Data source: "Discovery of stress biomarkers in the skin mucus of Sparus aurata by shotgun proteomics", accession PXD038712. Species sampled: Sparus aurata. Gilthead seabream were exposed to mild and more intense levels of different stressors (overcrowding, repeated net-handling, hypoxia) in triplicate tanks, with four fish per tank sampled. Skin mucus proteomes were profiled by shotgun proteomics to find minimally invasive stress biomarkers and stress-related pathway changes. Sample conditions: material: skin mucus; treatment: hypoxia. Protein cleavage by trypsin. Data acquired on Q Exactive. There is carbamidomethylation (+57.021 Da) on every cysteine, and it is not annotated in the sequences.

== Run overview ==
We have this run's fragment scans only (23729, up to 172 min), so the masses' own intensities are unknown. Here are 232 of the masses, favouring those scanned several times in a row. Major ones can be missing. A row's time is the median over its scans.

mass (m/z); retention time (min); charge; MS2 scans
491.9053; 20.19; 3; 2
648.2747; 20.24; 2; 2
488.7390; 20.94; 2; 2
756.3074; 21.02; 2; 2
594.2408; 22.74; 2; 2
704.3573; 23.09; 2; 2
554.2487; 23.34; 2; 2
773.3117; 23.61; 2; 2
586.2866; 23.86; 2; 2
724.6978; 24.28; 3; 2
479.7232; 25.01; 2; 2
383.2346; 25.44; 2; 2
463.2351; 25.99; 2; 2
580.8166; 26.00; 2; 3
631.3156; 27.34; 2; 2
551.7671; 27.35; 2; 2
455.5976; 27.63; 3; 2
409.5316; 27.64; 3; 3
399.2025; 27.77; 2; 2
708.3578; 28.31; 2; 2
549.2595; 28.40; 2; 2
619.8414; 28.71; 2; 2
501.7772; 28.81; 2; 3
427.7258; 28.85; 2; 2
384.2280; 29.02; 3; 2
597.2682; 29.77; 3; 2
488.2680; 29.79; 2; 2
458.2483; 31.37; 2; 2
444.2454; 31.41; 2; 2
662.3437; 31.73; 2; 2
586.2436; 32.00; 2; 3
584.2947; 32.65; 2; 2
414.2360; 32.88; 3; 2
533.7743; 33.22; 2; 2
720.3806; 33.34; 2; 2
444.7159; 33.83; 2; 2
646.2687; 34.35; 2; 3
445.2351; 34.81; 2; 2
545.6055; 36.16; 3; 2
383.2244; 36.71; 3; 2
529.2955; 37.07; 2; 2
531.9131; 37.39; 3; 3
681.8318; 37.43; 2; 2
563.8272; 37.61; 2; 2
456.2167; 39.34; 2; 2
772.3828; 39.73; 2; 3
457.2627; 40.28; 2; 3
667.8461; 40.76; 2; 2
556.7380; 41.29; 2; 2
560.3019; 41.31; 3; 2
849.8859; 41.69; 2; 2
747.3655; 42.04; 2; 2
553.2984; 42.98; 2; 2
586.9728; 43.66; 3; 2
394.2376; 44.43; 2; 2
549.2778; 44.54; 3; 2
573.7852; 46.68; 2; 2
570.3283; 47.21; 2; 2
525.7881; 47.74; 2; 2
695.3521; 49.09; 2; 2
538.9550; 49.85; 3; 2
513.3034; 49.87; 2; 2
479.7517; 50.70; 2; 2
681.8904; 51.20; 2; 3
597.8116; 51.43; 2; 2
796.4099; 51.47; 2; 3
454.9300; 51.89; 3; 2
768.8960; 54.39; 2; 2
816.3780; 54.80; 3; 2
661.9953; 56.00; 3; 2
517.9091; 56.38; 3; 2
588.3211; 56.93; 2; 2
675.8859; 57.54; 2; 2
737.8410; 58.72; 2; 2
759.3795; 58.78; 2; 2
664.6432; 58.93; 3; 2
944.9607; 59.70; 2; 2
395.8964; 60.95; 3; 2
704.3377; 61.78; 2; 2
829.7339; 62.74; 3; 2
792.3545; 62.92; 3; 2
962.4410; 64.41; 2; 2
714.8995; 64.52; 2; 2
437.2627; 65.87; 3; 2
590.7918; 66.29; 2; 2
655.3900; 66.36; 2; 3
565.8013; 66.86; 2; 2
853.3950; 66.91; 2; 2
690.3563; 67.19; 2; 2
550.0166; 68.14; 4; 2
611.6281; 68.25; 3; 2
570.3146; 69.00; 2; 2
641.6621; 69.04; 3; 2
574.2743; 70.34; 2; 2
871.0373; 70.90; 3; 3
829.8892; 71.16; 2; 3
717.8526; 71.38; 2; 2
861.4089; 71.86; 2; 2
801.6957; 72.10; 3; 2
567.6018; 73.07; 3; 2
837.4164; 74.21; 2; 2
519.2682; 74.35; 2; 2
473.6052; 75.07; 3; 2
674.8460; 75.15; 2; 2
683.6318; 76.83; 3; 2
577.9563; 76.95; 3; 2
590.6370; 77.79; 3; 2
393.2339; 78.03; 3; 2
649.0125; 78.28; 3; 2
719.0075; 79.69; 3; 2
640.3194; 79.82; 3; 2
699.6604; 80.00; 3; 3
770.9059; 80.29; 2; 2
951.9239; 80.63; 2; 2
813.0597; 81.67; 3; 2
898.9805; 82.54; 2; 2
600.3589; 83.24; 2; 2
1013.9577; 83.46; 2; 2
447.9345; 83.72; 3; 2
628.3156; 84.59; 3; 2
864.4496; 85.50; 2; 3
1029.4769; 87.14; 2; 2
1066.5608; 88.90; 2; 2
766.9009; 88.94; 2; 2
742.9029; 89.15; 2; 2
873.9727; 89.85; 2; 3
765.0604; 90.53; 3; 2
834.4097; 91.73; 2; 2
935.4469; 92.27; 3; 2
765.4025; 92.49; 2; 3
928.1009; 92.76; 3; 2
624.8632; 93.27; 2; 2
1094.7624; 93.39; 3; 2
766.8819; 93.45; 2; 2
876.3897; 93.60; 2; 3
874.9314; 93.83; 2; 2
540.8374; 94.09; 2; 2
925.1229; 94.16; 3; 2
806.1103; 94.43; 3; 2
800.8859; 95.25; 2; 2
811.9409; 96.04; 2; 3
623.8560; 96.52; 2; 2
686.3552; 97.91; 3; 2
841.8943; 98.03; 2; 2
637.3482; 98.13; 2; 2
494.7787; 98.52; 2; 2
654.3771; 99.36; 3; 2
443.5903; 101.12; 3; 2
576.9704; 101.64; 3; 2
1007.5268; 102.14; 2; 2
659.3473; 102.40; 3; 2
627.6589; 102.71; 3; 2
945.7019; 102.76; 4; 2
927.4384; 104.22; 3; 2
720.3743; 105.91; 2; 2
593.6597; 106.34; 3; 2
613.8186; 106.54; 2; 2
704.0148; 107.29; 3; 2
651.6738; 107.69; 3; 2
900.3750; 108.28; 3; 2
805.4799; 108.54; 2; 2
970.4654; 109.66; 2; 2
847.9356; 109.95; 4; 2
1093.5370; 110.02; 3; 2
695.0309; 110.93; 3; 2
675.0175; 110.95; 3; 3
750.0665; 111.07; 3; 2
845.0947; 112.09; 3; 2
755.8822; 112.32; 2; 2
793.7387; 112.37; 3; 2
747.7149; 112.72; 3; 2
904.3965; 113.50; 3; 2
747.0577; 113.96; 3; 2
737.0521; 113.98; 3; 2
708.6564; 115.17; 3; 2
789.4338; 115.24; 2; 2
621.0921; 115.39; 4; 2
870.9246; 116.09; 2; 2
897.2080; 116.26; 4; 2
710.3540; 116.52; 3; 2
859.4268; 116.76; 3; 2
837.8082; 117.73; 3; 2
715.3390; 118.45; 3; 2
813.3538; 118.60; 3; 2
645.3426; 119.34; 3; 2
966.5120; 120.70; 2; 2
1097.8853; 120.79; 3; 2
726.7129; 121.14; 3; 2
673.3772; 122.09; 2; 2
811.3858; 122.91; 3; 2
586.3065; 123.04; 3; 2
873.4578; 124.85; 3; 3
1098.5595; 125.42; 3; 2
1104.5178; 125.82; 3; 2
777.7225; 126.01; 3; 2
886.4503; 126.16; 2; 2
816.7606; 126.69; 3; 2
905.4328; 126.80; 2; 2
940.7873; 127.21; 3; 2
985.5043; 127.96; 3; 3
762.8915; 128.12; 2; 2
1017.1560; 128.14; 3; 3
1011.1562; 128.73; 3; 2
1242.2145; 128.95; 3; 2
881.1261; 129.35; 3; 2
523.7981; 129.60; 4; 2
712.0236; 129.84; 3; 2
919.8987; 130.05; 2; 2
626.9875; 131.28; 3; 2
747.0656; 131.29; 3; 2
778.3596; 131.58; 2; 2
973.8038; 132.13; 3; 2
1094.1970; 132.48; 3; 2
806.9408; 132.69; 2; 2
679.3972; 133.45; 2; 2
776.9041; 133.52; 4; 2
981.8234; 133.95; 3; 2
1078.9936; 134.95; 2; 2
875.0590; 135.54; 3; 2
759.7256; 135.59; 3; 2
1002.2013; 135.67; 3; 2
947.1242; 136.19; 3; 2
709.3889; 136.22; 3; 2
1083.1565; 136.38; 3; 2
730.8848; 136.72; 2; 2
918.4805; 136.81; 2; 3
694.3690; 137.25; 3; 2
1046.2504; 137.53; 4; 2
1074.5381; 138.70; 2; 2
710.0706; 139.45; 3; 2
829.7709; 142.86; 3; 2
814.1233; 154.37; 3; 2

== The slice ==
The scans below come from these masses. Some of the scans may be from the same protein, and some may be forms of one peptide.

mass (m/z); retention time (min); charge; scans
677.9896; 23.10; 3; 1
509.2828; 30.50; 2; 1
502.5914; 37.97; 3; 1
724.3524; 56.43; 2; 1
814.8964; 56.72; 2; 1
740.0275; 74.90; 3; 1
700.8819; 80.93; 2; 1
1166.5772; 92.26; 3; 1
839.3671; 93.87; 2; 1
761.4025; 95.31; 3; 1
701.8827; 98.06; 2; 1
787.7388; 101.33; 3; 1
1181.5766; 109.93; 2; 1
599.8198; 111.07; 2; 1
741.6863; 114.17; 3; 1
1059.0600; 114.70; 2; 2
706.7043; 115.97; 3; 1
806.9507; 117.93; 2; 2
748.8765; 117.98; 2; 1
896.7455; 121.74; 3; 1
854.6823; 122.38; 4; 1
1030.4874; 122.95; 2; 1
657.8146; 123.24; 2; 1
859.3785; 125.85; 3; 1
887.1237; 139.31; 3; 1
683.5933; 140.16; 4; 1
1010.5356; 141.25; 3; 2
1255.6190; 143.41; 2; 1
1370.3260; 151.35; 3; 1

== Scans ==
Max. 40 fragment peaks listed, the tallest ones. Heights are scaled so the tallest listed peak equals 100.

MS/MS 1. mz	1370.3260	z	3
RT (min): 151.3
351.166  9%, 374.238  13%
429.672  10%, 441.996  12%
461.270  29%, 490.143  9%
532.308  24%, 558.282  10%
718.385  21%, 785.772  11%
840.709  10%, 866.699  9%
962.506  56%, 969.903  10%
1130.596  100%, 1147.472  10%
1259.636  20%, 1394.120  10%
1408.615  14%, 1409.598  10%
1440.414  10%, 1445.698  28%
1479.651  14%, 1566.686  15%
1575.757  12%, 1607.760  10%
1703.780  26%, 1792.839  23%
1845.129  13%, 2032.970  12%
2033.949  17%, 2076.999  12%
Matched peaks:
- y4, 374.238
- y5 +S, 461.270
- y6 +A, 532.308
- y7 +W, 718.385
- y9 +PF, 962.506
- y11 +PA, 1130.596
- y12 +E, 1259.636
- y14 +GE, 1445.698
- y16 +EE, 1703.780
- b13, 1408.615
- b14 +A, 1479.651
- b15 +S, 1566.686
- b17 +LL, 1792.839
- b21, 2076.999
Proposed sequence: GQTGEEMDAARYVASLLGGAVTEVEEGEEPAPFWASLGGK
ID confidence: fairly confident, 90%

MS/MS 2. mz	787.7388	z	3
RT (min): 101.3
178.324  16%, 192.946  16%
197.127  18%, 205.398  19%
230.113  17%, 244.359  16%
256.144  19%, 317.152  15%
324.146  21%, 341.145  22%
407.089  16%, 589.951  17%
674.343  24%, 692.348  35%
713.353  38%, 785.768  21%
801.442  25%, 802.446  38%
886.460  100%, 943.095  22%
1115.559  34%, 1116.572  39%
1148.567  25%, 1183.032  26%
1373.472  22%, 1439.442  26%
Matched peaks:
- y8, 886.460
- y10 +TQ, 1115.559
- b2 +WH, 324.146
- b6, 692.348
- b12^2, 674.343
- internal QPD, 341.145
- y10 M+1, 1116.572
Proposed sequence: WHTGPLPWTAVTQPDQVATQK
ID confidence: fairly confident, 90%

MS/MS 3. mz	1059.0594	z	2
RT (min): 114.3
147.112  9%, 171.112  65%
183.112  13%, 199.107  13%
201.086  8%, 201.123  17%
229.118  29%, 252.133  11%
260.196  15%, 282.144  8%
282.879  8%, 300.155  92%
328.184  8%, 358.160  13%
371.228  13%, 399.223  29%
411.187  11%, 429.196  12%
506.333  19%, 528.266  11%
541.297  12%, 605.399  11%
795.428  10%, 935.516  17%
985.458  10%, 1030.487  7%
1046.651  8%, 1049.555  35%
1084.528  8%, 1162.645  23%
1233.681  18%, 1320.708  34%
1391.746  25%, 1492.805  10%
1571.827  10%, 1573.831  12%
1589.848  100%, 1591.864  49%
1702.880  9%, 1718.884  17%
Matched peaks:
- y1 +K, 147.112
- y2 +L, 260.196
- y4 +FV, 506.333
- y5 +V, 605.399
- y8 +TND, 935.516
- y9 +N, 1049.555
- y10 +L, 1162.645
- y11 +A, 1233.681
- y12 +S, 1320.708
- y13 +A, 1391.746
- y14 +T, 1492.805
- y15 +P, 1589.848
- y15^2, 795.428
- y16 +E, 1718.884
- b2 +AV, 171.112
- b3 +E, 300.155
- b4 +V, 399.223
- b5 +E, 528.266
- y15-18, 1571.827
- b3-18, 282.144
- a4, 371.228
- internal PT, 199.107
- internal VE-28, 201.123
- internal VE, 229.118
- internal VEV, 328.184
- internal EVE, 358.160
- internal PTASAL, 541.297
Proposed sequence: AVEVEPTASALNTNDVFVLK
ID confidence: confident, 99%

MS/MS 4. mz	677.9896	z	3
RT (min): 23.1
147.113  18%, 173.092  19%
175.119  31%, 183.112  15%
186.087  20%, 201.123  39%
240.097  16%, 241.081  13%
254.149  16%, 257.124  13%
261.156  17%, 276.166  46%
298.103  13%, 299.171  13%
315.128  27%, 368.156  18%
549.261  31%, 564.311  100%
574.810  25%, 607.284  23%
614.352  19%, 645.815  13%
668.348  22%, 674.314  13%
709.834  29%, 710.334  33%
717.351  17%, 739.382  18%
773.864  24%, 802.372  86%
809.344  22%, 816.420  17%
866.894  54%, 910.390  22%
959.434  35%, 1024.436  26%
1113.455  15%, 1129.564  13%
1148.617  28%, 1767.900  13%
Matched peaks:
- y1 +R, 175.119
- y2 +T, 276.166
- y5 +GSE, 549.261
- y13^2, 674.314
- y14^2 +A, 709.834
- y15^2 +Q, 773.864
- y16^2 +G, 802.372
- y17^2 +E, 866.894
- y19^2 +GQ, 959.434
- b3 +LGQ, 299.171
- internal GQA, 257.124
- internal GQE, 315.128
- y14^2 M+1, 710.334
Proposed sequence: LGQEGQALNEGGRGDGSETR as its M+1 isotope
ID confidence: fairly confident, 90%

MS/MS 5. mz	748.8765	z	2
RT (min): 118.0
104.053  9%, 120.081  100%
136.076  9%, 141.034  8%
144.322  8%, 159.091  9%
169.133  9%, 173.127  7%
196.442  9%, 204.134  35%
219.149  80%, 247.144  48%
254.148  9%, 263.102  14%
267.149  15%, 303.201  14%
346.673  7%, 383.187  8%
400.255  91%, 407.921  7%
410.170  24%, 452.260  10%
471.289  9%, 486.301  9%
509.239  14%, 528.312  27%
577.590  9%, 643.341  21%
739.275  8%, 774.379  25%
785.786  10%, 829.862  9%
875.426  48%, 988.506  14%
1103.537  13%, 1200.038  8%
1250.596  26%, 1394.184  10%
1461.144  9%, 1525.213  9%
Matched peaks:
- y2 +GK, 204.134
- y3 +V, 303.201
- y4 +P, 400.255
- y5 +A, 471.289
- y6 +G, 528.312
- y7 +D, 643.341
- y8 +M, 774.379
- y9 +T, 875.426
- y10 +I, 988.506
- y11 +D, 1103.537
- y12 +F, 1250.596
- b2 +VF, 247.144
- b4 +FD, 509.239
- a2, 219.149
- internal PVG, 254.148
- internal FD, 263.102
- internal FFD, 410.170
- imm. M, 104.053
- imm. F, 120.081
Proposed sequence: VFFDITMDGAPVGK
ID confidence: leaning, 75%

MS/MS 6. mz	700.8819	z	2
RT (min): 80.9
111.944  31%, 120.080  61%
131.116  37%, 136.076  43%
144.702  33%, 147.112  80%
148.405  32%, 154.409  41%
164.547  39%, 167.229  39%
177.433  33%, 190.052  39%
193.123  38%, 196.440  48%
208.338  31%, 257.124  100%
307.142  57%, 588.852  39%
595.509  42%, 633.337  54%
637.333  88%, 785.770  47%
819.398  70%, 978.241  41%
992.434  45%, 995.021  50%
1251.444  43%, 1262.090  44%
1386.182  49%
Matched peaks:
- y1 +K, 147.112
- y2 +C, 307.142
- y5 +NLV, 633.337
- y7 +AD, 819.398
- b3 +AAN, 257.124
Proposed sequence: AANILVADNLVCK
ID confidence: fairly confident, 90%

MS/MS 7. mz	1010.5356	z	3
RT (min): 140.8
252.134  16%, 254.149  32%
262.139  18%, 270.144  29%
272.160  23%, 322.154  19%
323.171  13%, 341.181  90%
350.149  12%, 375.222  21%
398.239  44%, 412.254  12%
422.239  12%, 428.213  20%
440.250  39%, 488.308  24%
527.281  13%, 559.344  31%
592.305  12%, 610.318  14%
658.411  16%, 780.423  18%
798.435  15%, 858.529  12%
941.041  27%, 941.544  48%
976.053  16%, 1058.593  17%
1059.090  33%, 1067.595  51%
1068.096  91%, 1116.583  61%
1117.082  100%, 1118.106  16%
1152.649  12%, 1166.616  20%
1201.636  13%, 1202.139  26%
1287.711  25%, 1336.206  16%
Matched peaks:
- y2 +DK, 262.139
- y3 +L, 375.222
- y4 +L, 488.308
- y5 +A, 559.344
- y6 +V, 658.411
- y8 +TV, 858.529
- y18^2, 941.041
- y21^2 +PSS[Phospho], 1116.583
- y23^2 +AV, 1201.636
- y26^2 +PTA, 1336.206
- b3 +GLT, 272.160
- b9, 798.435
- y21-98^2, 1067.595
- y23-98^2, 1152.649
- b3-18, 254.149
- b4-18, 341.181
- b7-18, 610.318
- b9-18, 780.423
- internal PTA-18, 252.134
- internal PTA, 270.144
- internal PTAAV, 440.250
- y18^2 M+1, 941.544
- y21-98^2 M+1, 1068.096
- y21^2 M+1, 1117.082
- y23^2 M+1, 1202.139
Proposed sequence: GLTSPTAAVPSS[Phospho]PVDRGQVSAITVVALLDK
ID confidence: leaning, 70%
Other possibilities: GLTSPTAAVPSSPVDRGQVS[Phospho]AITVVALLDK (doubtful, 10%); GLTSPTAAVPS[Phospho]SPVDRGQVSAITVVALLDK (doubtful, 10%)
The site of the modification is ambiguous.

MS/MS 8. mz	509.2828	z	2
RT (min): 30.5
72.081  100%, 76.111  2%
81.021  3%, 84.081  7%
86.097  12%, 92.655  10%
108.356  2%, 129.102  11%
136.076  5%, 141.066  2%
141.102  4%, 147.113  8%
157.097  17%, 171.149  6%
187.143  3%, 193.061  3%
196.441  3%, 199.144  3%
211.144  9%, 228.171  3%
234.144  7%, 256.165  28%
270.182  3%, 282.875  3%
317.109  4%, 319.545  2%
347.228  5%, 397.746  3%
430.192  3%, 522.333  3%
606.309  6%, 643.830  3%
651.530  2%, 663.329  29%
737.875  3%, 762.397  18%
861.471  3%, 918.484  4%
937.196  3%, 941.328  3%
Matched peaks:
- y1 +K, 147.113
- y2 +S, 234.144
- y3 +L, 347.228
- y6 +GSD, 606.309
- y7 +G, 663.329
- y8 +V, 762.397
- y9 +V, 861.471
- y10 +G, 918.484
- b2 +VG, 157.097
- b3 +V, 256.165
- a2, 129.102
- a3, 228.171
- internal VV-28, 171.149
- internal VV, 199.144
- internal GGSD, 317.109
- imm. V, 72.081
- imm. K-17, 84.081
- imm. L/I, 86.097
Proposed sequence: VGVVGGSDLSK
ID confidence: confident, 99%

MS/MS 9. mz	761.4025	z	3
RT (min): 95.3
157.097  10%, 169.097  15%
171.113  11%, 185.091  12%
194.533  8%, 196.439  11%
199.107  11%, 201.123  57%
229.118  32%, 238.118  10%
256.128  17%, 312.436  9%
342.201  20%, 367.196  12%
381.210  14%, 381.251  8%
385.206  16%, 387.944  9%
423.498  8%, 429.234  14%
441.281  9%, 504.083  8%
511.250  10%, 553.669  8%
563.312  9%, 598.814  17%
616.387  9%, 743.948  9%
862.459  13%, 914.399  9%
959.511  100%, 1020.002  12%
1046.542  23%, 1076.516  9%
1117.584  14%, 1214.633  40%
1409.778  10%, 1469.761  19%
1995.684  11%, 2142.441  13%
Matched peaks:
- y5, 563.312
- y7^2 +PT, 381.210
- y8 +T, 862.459
- y9 +P, 959.511
- y10 +S, 1046.542
- y11 +A, 1117.584
- y12 +P, 1214.633
- y15 +PSA, 1469.761
- b2 +DI, 229.118
- b3 +I, 342.201
- b4 +S, 429.234
- y12-18^2, 598.814
- a2, 201.123
- internal SP-28, 157.097
- internal AP, 169.097
- internal PT-28, 171.113
- internal SP, 185.091
- internal PT, 199.107
- internal PSA-18, 238.118
- internal PSA, 256.128
- internal ISPS, 385.206
- internal PSAPAS, 511.250
Proposed sequence: DIISPSLSPSAPASPTPTSTLSR
ID confidence: confident, 99%

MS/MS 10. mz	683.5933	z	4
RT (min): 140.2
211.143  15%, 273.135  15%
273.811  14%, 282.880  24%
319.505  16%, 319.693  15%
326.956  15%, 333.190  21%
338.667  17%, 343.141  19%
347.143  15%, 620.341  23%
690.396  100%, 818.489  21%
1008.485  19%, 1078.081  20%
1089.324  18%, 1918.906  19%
Matched peaks:
- y3 +TGR, 333.190
- y6 +PFI, 690.396
- y7 +K, 818.489
Proposed sequence: QFFFNWLDKDESTGPTKPFITGR
ID confidence: tentative, 60%

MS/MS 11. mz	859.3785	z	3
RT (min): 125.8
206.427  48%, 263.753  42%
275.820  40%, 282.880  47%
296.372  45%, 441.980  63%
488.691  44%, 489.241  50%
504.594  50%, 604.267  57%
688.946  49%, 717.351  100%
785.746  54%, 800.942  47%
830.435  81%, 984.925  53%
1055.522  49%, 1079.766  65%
Matched peaks:
- y5, 489.241
- y6 +D, 604.267
- y7 +L, 717.351
- y8 +I, 830.435
Proposed sequence: NPFQQNMLSM[Oxidation]SECYILDNGGNK
ID confidence: doubtful, 30%
Other possibilities: NPFQQNM[Oxidation]LSMSECYILDNGGNK (doubtful, 25%)
The site of the modification is ambiguous.

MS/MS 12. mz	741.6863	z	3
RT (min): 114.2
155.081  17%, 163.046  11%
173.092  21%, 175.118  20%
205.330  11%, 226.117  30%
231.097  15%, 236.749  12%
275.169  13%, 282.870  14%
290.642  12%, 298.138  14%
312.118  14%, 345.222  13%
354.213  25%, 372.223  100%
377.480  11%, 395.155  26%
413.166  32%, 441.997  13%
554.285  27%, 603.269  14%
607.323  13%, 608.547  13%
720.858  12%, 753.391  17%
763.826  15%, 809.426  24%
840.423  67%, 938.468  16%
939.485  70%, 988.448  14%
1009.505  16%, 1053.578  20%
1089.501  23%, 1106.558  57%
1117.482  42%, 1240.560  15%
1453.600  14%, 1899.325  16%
Matched peaks: -
Proposed sequence: none found

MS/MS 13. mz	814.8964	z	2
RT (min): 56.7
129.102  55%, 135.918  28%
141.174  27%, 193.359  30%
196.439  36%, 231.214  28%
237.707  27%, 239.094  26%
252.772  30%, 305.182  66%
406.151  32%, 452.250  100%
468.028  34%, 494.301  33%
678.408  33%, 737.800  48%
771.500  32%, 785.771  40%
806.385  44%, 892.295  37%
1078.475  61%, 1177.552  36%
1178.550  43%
Matched peaks:
- y3 +GTK, 305.182
- y4 +F, 452.250
- b9, 1078.475
- b10 +V, 1177.552
- y1-18, 129.102
- p-17^2, 806.385
- b10 M+1, 1178.550
Proposed sequence: NCRYDGQIAVFGTK
ID confidence: tentative, 60%

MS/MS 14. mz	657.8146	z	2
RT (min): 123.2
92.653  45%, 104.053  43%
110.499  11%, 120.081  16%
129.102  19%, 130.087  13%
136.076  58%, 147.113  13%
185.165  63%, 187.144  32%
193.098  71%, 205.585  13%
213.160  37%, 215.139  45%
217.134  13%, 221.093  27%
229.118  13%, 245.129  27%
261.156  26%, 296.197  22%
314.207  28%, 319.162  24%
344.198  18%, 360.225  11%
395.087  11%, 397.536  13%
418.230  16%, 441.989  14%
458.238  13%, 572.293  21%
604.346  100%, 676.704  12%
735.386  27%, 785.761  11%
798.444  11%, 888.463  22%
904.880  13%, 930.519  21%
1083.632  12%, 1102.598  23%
Matched peaks:
- y1 +K, 147.113
- y2 +N, 261.156
- y3 +V, 360.225
- y5 +PF, 604.346
- y6 +M, 735.386
- b2 +GY, 221.093
- y1-18, 129.102
- y1-17, 130.087
- a2, 193.098
- internal PFV, 344.198
- internal PFVN, 458.238
- imm. M, 104.053
- imm. F, 120.081
- imm. Y, 136.076
Proposed sequence: GYMDLMPFVNK
ID confidence: confident, 99%

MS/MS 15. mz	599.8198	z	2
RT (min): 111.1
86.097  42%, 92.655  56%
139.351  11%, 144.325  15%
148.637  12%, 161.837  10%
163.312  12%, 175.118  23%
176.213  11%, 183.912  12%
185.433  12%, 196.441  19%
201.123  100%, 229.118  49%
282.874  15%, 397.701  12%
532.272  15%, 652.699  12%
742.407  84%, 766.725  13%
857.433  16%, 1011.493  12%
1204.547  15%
Matched peaks:
- y1 +R, 175.118
- y4 +IED, 532.272
- y6 +PI, 742.407
- y7 +D, 857.433
- b2 +DL, 229.118
- a2, 201.123
- imm. L/I, 86.097
Proposed sequence: DLLDPIIEDR
ID confidence: confident, 99%

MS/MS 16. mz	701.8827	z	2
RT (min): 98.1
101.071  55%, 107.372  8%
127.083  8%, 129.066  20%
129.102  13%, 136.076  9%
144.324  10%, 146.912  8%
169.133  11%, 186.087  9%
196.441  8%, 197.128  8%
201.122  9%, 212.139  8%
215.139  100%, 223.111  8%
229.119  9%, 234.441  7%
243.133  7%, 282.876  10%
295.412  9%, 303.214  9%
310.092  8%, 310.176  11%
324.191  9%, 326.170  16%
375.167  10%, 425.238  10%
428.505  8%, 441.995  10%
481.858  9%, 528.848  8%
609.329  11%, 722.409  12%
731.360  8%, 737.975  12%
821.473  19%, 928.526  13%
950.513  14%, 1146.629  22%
Matched peaks:
- y2 +YK, 310.176
- y5 +EAV, 609.329
- y6 +L, 722.409
- y7 +V, 821.473
- y8 +E, 950.513
- y10 +PV, 1146.629
- b2 +GA, 129.066
- y1-18, 129.102
- a2, 101.071
- internal PVE, 326.170
- internal PVEV, 425.238
- imm. Y, 136.076
Proposed sequence: GAQPVEVLEAVYK
ID confidence: confident, 99%

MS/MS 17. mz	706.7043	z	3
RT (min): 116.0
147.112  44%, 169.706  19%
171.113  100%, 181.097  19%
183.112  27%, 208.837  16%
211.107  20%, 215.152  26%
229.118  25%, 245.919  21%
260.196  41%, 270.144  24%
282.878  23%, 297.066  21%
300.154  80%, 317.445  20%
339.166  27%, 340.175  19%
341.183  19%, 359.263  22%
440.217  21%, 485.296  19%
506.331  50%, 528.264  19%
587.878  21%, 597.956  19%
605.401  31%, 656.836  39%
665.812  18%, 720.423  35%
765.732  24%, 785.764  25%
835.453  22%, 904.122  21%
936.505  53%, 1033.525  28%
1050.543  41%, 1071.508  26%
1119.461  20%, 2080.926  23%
Compared with scan 3, the neutral mass is about 0.99 Da heavier. Shared peaks include that scan's b2, b3, b5, y1, y2, y4 and y5. Moved by the same mass: that scan's y8 to 936.505, y9 to 1050.543.
Matched peaks:
- y1 +K, 147.112
- y2 +L, 260.196
- y3 +V, 359.263
- y4 +F, 506.331
- y5 +V, 605.401
- y6 +D, 720.423
- y7 +N[Deamidated], 835.453
- y8 +T, 936.505
- y9 +N, 1050.543
- b2 +AV, 171.113
- b3 +E, 300.154
- b5 +VE, 528.264
- y9-17, 1033.525
- internal VE-18, 211.107
- internal VE, 229.118
- internal PTA, 270.144
Proposed sequence: AVEVEPTASALNTN[Deamidated]DVFVLK
ID confidence: confident, 99%

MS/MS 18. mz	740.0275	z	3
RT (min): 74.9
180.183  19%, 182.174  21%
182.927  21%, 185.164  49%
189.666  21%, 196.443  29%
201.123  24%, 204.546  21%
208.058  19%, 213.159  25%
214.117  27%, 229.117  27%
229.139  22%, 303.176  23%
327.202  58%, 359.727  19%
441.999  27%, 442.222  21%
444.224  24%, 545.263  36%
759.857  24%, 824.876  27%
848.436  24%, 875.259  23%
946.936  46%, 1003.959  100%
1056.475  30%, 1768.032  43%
Matched peaks:
- y2 +QR, 303.176
- y8^2, 545.263
- y12^2, 759.857
- b2 +LV, 213.159
- b3 +N, 327.202
- a2, 185.164
Proposed sequence: LVNMLESVQDNQQRMEQR
ID confidence: fairly confident, 90%

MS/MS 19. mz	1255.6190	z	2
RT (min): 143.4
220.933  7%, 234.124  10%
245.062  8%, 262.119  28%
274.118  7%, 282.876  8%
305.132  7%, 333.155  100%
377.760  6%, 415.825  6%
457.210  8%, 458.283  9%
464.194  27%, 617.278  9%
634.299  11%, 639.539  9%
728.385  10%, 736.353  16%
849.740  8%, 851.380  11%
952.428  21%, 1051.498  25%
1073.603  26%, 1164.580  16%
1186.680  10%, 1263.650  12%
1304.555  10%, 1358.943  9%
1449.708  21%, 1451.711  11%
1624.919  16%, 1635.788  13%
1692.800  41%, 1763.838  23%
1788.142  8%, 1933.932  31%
Matched peaks:
- y6, 736.353
- y7 +D, 851.380
- y8 +T, 952.428
- y9 +V, 1051.498
- y10 +I, 1164.580
- y11 +V, 1263.650
- y13 +GE, 1449.708
- y15 +GE, 1635.788
- y16 +G, 1692.800
- y17 +A, 1763.838
- y19 +GL, 1933.932
- b2 +NF, 262.119
- b3 +A, 333.155
- b4 +M, 464.194
- b6 +IG, 634.299
- b6-17, 617.278
- a2, 234.124
Proposed sequence: NFAMIGLAGGEGEVIVTDMDTIEK
ID confidence: fairly confident, 90%

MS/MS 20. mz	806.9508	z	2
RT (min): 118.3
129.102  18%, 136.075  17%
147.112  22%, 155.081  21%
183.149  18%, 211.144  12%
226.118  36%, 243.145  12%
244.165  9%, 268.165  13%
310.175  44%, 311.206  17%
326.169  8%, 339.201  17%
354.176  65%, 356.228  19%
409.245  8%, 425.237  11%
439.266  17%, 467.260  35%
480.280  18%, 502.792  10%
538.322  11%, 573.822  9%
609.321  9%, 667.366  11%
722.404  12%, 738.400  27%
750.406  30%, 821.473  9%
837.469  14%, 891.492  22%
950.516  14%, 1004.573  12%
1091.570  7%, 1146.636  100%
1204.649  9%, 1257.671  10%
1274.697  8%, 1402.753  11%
Compared with scan 16, this peptide measures about 210.14 Da heavier. The peaks in common include scan 16's y2, y5, y6, y7, y8 and y10. Moved by the same mass: scan 16's b2 to 339.201 (b4 here).
Matched peaks:
- y1 +K, 147.112
- y2 +Y, 310.175
- y3 +V, 409.245
- y4 +A, 480.280
- y5 +E, 609.321
- y6 +L, 722.404
- y7 +V, 821.473
- y8 +E, 950.516
- y10 +PV, 1146.636
- y10^2, 573.822
- y11 +Q, 1274.697
- y13 +GA, 1402.753
- y14^2 +P, 750.406
- b2 +LP, 211.144
- b3 +G, 268.165
- b4 +A, 339.201
- b5 +Q, 467.260
- b9, 891.492
- b10 +L, 1004.573
- b12 +EA, 1204.649
- y1-18, 129.102
- y11-17, 1257.671
- a2, 183.149
- a4, 311.206
- a5, 439.266
- internal PG, 155.081
- internal QP, 226.118
- internal PVE, 326.169
- internal PGAQ, 354.176
- internal PVEV, 425.237
- internal PVEVL, 538.322
- internal PVEVLE, 667.366
- imm. Y, 136.075
Proposed sequence: LPGAQPVEVLEAVYK
ID confidence: confident, 99%

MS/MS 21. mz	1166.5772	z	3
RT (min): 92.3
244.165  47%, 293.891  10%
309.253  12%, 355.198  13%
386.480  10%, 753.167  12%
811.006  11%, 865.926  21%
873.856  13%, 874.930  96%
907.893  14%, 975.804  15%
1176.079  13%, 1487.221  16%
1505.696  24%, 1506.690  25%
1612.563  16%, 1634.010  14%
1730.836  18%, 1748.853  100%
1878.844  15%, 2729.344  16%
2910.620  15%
Matched peaks: -
Proposed sequence: not identified

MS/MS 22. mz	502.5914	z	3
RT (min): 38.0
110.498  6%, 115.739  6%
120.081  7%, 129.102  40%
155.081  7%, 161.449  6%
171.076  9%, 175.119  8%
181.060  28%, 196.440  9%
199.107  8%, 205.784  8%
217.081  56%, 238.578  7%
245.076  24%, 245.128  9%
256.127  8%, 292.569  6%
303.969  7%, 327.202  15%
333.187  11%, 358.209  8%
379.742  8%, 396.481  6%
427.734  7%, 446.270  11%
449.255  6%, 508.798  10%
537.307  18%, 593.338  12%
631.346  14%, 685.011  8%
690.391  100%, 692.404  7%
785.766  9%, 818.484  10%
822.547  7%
Matched peaks:
- y1 +R, 175.119
- y3 +TG, 333.187
- y4 +I, 446.270
- y5 +F, 593.338
- y6 +P, 690.391
- y7 +K, 818.484
- y9^2 +PT, 508.798
- y10^2 +G, 537.307
- y12^2 +ST, 631.346
- b2 +DE, 245.076
- a2, 217.081
- internal GP, 155.081
- internal PT, 199.107
- internal PF, 245.128
- internal TGP, 256.127
- internal PTK, 327.202
- internal PFI, 358.209
- imm. F, 120.081
Proposed sequence: DESTGPTKPFITGR
ID confidence: confident, 99%

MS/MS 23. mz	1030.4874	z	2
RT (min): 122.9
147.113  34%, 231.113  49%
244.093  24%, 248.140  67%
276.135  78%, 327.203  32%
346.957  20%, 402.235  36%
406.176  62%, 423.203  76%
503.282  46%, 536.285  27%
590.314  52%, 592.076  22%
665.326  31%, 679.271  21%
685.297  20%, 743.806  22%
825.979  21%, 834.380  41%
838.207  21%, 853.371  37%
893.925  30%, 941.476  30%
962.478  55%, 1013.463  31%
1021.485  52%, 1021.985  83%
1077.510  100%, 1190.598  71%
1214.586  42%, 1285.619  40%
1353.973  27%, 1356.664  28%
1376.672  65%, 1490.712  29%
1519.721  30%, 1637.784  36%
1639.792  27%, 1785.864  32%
Matched peaks:
- y1 +K, 147.113
- y4 +GPT, 402.235
- y5 +T, 503.282
- y6 +S, 590.314
- y8 +DE, 834.380
- y9 +K, 962.478
- y10 +D, 1077.510
- y11 +L, 1190.598
- y12 +W, 1376.672
- y13 +N, 1490.712
- y14 +F, 1637.784
- b2 +QF, 276.135
- b3 +F, 423.203
- y3-18, 327.203
- b3-17, 406.176
- b6-17, 853.371
- a2, 248.140
- p-18^2, 1021.485
- p-17^2, 1021.985
Proposed sequence: QFFFNWLDKDESTGPTK
ID confidence: confident, 99%

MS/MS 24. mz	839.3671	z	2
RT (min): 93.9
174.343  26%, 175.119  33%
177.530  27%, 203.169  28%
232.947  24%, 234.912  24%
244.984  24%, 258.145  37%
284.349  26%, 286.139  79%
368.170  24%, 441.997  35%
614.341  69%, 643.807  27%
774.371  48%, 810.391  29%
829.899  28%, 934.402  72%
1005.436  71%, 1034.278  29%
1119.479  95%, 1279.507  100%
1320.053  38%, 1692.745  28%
Matched peaks:
- y1 +R, 175.119
- y5, 614.341
- y6 +C, 774.371
- y7 +C, 934.402
- y8 +A, 1005.436
- y9 +N, 1119.479
- y10 +C, 1279.507
- b3 +DGI, 286.139
- a3, 258.145
Proposed sequence: DGILCNACCPGWVR
ID confidence: confident, 99%

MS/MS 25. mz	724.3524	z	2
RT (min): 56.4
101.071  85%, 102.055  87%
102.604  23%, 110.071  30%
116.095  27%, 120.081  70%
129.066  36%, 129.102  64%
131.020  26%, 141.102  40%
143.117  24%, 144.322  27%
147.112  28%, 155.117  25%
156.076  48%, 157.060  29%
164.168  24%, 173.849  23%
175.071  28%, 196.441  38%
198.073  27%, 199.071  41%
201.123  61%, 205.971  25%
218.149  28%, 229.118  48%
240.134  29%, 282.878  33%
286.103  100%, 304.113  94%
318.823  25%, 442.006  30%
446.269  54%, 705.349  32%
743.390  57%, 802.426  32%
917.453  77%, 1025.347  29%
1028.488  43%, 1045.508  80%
Matched peaks:
- y1 +K, 147.112
- y2 +A, 218.149
- y7, 802.426
- y8 +D, 917.453
- y9 +Q, 1045.508
- b2 +SS, 175.071
- b3 +E, 304.113
- y1-18, 129.102
- y2-17, 201.123
- y9-17, 1028.488
- b2-18, 157.060
- b3-18, 286.103
- imm. Q, 101.071
- imm. E, 102.055
Proposed sequence: SSEVQDLQDEVAK
ID confidence: confident, 99%

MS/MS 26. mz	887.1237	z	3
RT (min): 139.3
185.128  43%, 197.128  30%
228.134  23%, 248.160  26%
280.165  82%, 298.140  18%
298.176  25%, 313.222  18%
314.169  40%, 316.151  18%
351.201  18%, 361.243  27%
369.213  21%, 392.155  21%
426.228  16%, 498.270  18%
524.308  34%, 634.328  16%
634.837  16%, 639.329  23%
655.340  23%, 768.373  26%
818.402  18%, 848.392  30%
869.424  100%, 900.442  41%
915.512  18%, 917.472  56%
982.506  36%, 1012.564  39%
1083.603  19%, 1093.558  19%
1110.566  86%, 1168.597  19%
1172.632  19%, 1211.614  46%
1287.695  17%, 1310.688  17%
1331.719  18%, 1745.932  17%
Matched peaks:
- y2 +TK, 248.160
- y3 +I, 361.243
- y4 +Y, 524.308
- y5 +D, 639.329
- y6 +E, 768.373
- y7 +T, 869.424
- y8 +L, 982.506
- y10 +GA, 1110.566
- y11 +T, 1211.614
- b2 +LA, 185.128
- b3 +E, 314.169
- b6 +LNN, 655.340
- b7 +Y, 818.402
- b8 +V, 917.472
- b8-17, 900.442
- internal VP, 197.128
- internal PVT-18, 280.165
- internal PVT, 298.176
- internal PVTA, 369.213
- internal NNY, 392.155
Proposed sequence: LAELNNYVPVTAYTGALTEDYITK
ID confidence: confident, 99%
Further peaks fit a co-eluting peptide: IGGIGTVPVGRVETGVLKPGMVVTFAPPQLTTEVK (4+, m/z 887.75): b3 228.134, y8 915.512, y9 1012.564, y10 1083.603, y12 1331.719

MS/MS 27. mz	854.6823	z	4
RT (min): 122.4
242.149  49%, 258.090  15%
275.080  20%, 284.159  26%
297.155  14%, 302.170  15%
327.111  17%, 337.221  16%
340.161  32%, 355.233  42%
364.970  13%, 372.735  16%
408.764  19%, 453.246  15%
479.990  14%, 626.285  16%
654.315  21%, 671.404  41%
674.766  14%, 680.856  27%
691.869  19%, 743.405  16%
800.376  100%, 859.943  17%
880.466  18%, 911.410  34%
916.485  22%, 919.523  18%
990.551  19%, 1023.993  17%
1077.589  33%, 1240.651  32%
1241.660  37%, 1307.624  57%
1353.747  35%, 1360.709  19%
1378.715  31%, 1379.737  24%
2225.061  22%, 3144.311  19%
Matched peaks:
- y8, 800.376
- y12, 1241.660
- b8, 880.466
- b12, 1378.715
- y9-17, 911.410
- b12-18, 1360.709
- b12-18^2, 680.856
- internal PQN, 340.161
- internal IPQN, 453.246
Proposed sequence: LGQHAYPIHFTIPQNLPCSVTLQPGPEDTGK
ID confidence: tentative, 60%

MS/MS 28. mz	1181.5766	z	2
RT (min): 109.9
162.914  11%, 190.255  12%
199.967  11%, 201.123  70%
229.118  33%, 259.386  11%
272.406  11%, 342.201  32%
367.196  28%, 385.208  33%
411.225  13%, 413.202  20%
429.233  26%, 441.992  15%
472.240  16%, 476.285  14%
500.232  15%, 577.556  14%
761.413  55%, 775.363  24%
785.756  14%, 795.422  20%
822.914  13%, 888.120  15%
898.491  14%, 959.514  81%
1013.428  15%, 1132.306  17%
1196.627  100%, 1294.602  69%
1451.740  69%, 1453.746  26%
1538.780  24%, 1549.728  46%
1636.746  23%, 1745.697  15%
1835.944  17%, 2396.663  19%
Relative to scan 9, this peptide measures about 79.95 Da heavier. The peaks in common include scan 9's b2, b3, b4 and y9. Shifted by that mass: that scan's y12 to 1294.602, y15 to 1549.728.
Matched peaks:
- y4, 476.285
- y7 +PTS, 761.413
- y9 +PT, 959.514
- y12 +PAS[Phospho], 1294.602
- y15 +PSA, 1549.728
- y15^2, 775.363
- y16 +S, 1636.746
- b2 +DI, 229.118
- b3 +I, 342.201
- b4 +S, 429.233
- y12-98, 1196.627
- y15-98, 1451.740
- y16-98, 1538.780
- y19-98, 1835.944
- b4-18, 411.225
- b8-18, 795.422
- a2, 201.123
- internal ISPS, 385.208
Proposed sequence: DIISPSLSPSAPAS[Phospho]PTPTSTLSR
ID confidence: fairly confident, 90%

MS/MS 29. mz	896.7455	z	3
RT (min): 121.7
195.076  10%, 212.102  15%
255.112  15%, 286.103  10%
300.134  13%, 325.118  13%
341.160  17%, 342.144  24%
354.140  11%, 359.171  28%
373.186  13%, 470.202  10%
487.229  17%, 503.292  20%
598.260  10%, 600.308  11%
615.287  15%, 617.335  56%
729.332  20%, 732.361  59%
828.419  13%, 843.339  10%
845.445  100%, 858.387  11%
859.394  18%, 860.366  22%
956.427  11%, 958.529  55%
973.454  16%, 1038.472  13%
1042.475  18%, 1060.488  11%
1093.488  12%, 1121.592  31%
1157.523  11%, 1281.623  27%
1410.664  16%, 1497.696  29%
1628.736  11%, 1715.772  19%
Matched peaks:
- y5, 503.292
- y6 +N, 617.335
- y7 +D, 732.361
- y8 +L, 845.445
- y9 +I, 958.529
- y10 +Y, 1121.592
- y11 +C, 1281.623
- y12 +E, 1410.664
- y13 +S, 1497.696
- y14 +M, 1628.736
- y15 +S, 1715.772
- y15^2, 858.387
- b2 +NP, 212.102
- b3 +F, 359.171
- b4 +Q, 487.229
- b5 +Q, 615.287
- b6 +N, 729.332
- b7 +M, 860.366
- b8 +L, 973.454
- b9 +S, 1060.488
- y6-17, 600.308
- y8-17, 828.419
- b2-17, 195.076
- b3-18, 341.160
- b3-17, 342.144
- b4-17, 470.202
- b5-17, 598.260
- b7-17, 843.339
- b8-17, 956.427
- b9-18, 1042.475
- internal PFQ, 373.186
Proposed sequence: NPFQQNMLSMSECYILDNGGNKK
ID confidence: confident, 98%

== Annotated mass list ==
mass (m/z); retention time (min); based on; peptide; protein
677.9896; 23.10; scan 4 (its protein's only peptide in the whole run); LGQEGQALNEGGRGDGSETR as its M+1 isotope; syne1b (rests on one peptide)
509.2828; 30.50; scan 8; VGVVGGSDLSK; PMM2
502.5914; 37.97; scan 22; DESTGPTKPFITGR; scinla
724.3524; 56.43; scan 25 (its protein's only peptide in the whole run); SSEVQDLQDEVAK; EPS15 (rests on one peptide)
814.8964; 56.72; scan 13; NCRYDGQIAVFGTK (uncertain); uba1, if the peptide is right
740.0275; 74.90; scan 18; LVNMLESVQDNQQRMEQR; CAVIN2
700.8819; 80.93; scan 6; AANILVADNLVCK; a variant or close relative of SRC
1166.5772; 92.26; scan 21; unknown; -
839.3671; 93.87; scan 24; DGILCNACCPGWVR; CBR1
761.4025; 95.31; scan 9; DIISPSLSPSAPASPTPTSTLSR; CAVIN2
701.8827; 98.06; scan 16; GAQPVEVLEAVYK; uba1
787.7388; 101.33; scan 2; WHTGPLPWTAVTQPDQVATQK; vrk3
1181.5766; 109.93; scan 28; DIISPSLSPSAPAS[Phospho]PTPTSTLSR; CAVIN2
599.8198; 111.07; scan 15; DLLDPIIEDR; CKB
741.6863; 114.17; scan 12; unknown; -
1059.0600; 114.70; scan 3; AVEVEPTASALNTNDVFVLK; scinla
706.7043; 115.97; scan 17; AVEVEPTASALNTN[Deamidated]DVFVLK; scinla
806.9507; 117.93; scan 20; LPGAQPVEVLEAVYK; uba1
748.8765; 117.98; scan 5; VFFDITMDGAPVGK (uncertain); -
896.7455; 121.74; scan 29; NPFQQNMLSMSECYILDNGGNKK; scinla
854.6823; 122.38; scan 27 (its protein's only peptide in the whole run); LGQHAYPIHFTIPQNLPCSVTLQPGPEDTGK (uncertain); ARRB2, if the peptide is right (rests on one peptide)
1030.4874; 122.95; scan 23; QFFFNWLDKDESTGPTK; scinla
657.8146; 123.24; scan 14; GYMDLMPFVNK; TXNL1
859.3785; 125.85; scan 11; NPFQQNMLSM[Oxidation]SECYILDNGGNK (only a guess); scinla, if the peptide is right
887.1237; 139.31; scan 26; LAELNNYVPVTAYTGALTEDYITK; uba1
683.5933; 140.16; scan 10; QFFFNWLDKDESTGPTKPFITGR (uncertain); scinla, if the peptide is right
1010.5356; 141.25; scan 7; GLTSPTAAVPSS[Phospho]PVDRGQVSAITVVALLDK (site uncertain); CAVIN2
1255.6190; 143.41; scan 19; NFAMIGLAGGEGEVIVTDMDTIEK; uba1
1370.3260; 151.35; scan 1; GQTGEEMDAARYVASLLGGAVTEVEEGEEPAPFWASLGGK; scinla

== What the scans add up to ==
- Scans 1, 3, 17, 22, 23 and 29: 5 peptides of Scinderin like a (scinla, A0A671V0U3). These scans cover residues 248-270, 319-341, 506-525 and 537-576 of its 716 residues. Scans 10 and 11 may belong here too.
- Scans 7, 9, 18 and 28: 3 peptides of Caveolae associated protein 2a (CAVIN2, A0A671W2Q9). These scans cover residues 33-55 and 60-107 of its 503 residues.
- Scans 16, 19, 20 and 26: 4 peptides of E1 ubiquitin-activating enzyme (uba1, A0A671UQN0). These scans cover residues 168-191, 520-543 and 712-726 of its 1090 residues. Scan 13 may belong here too.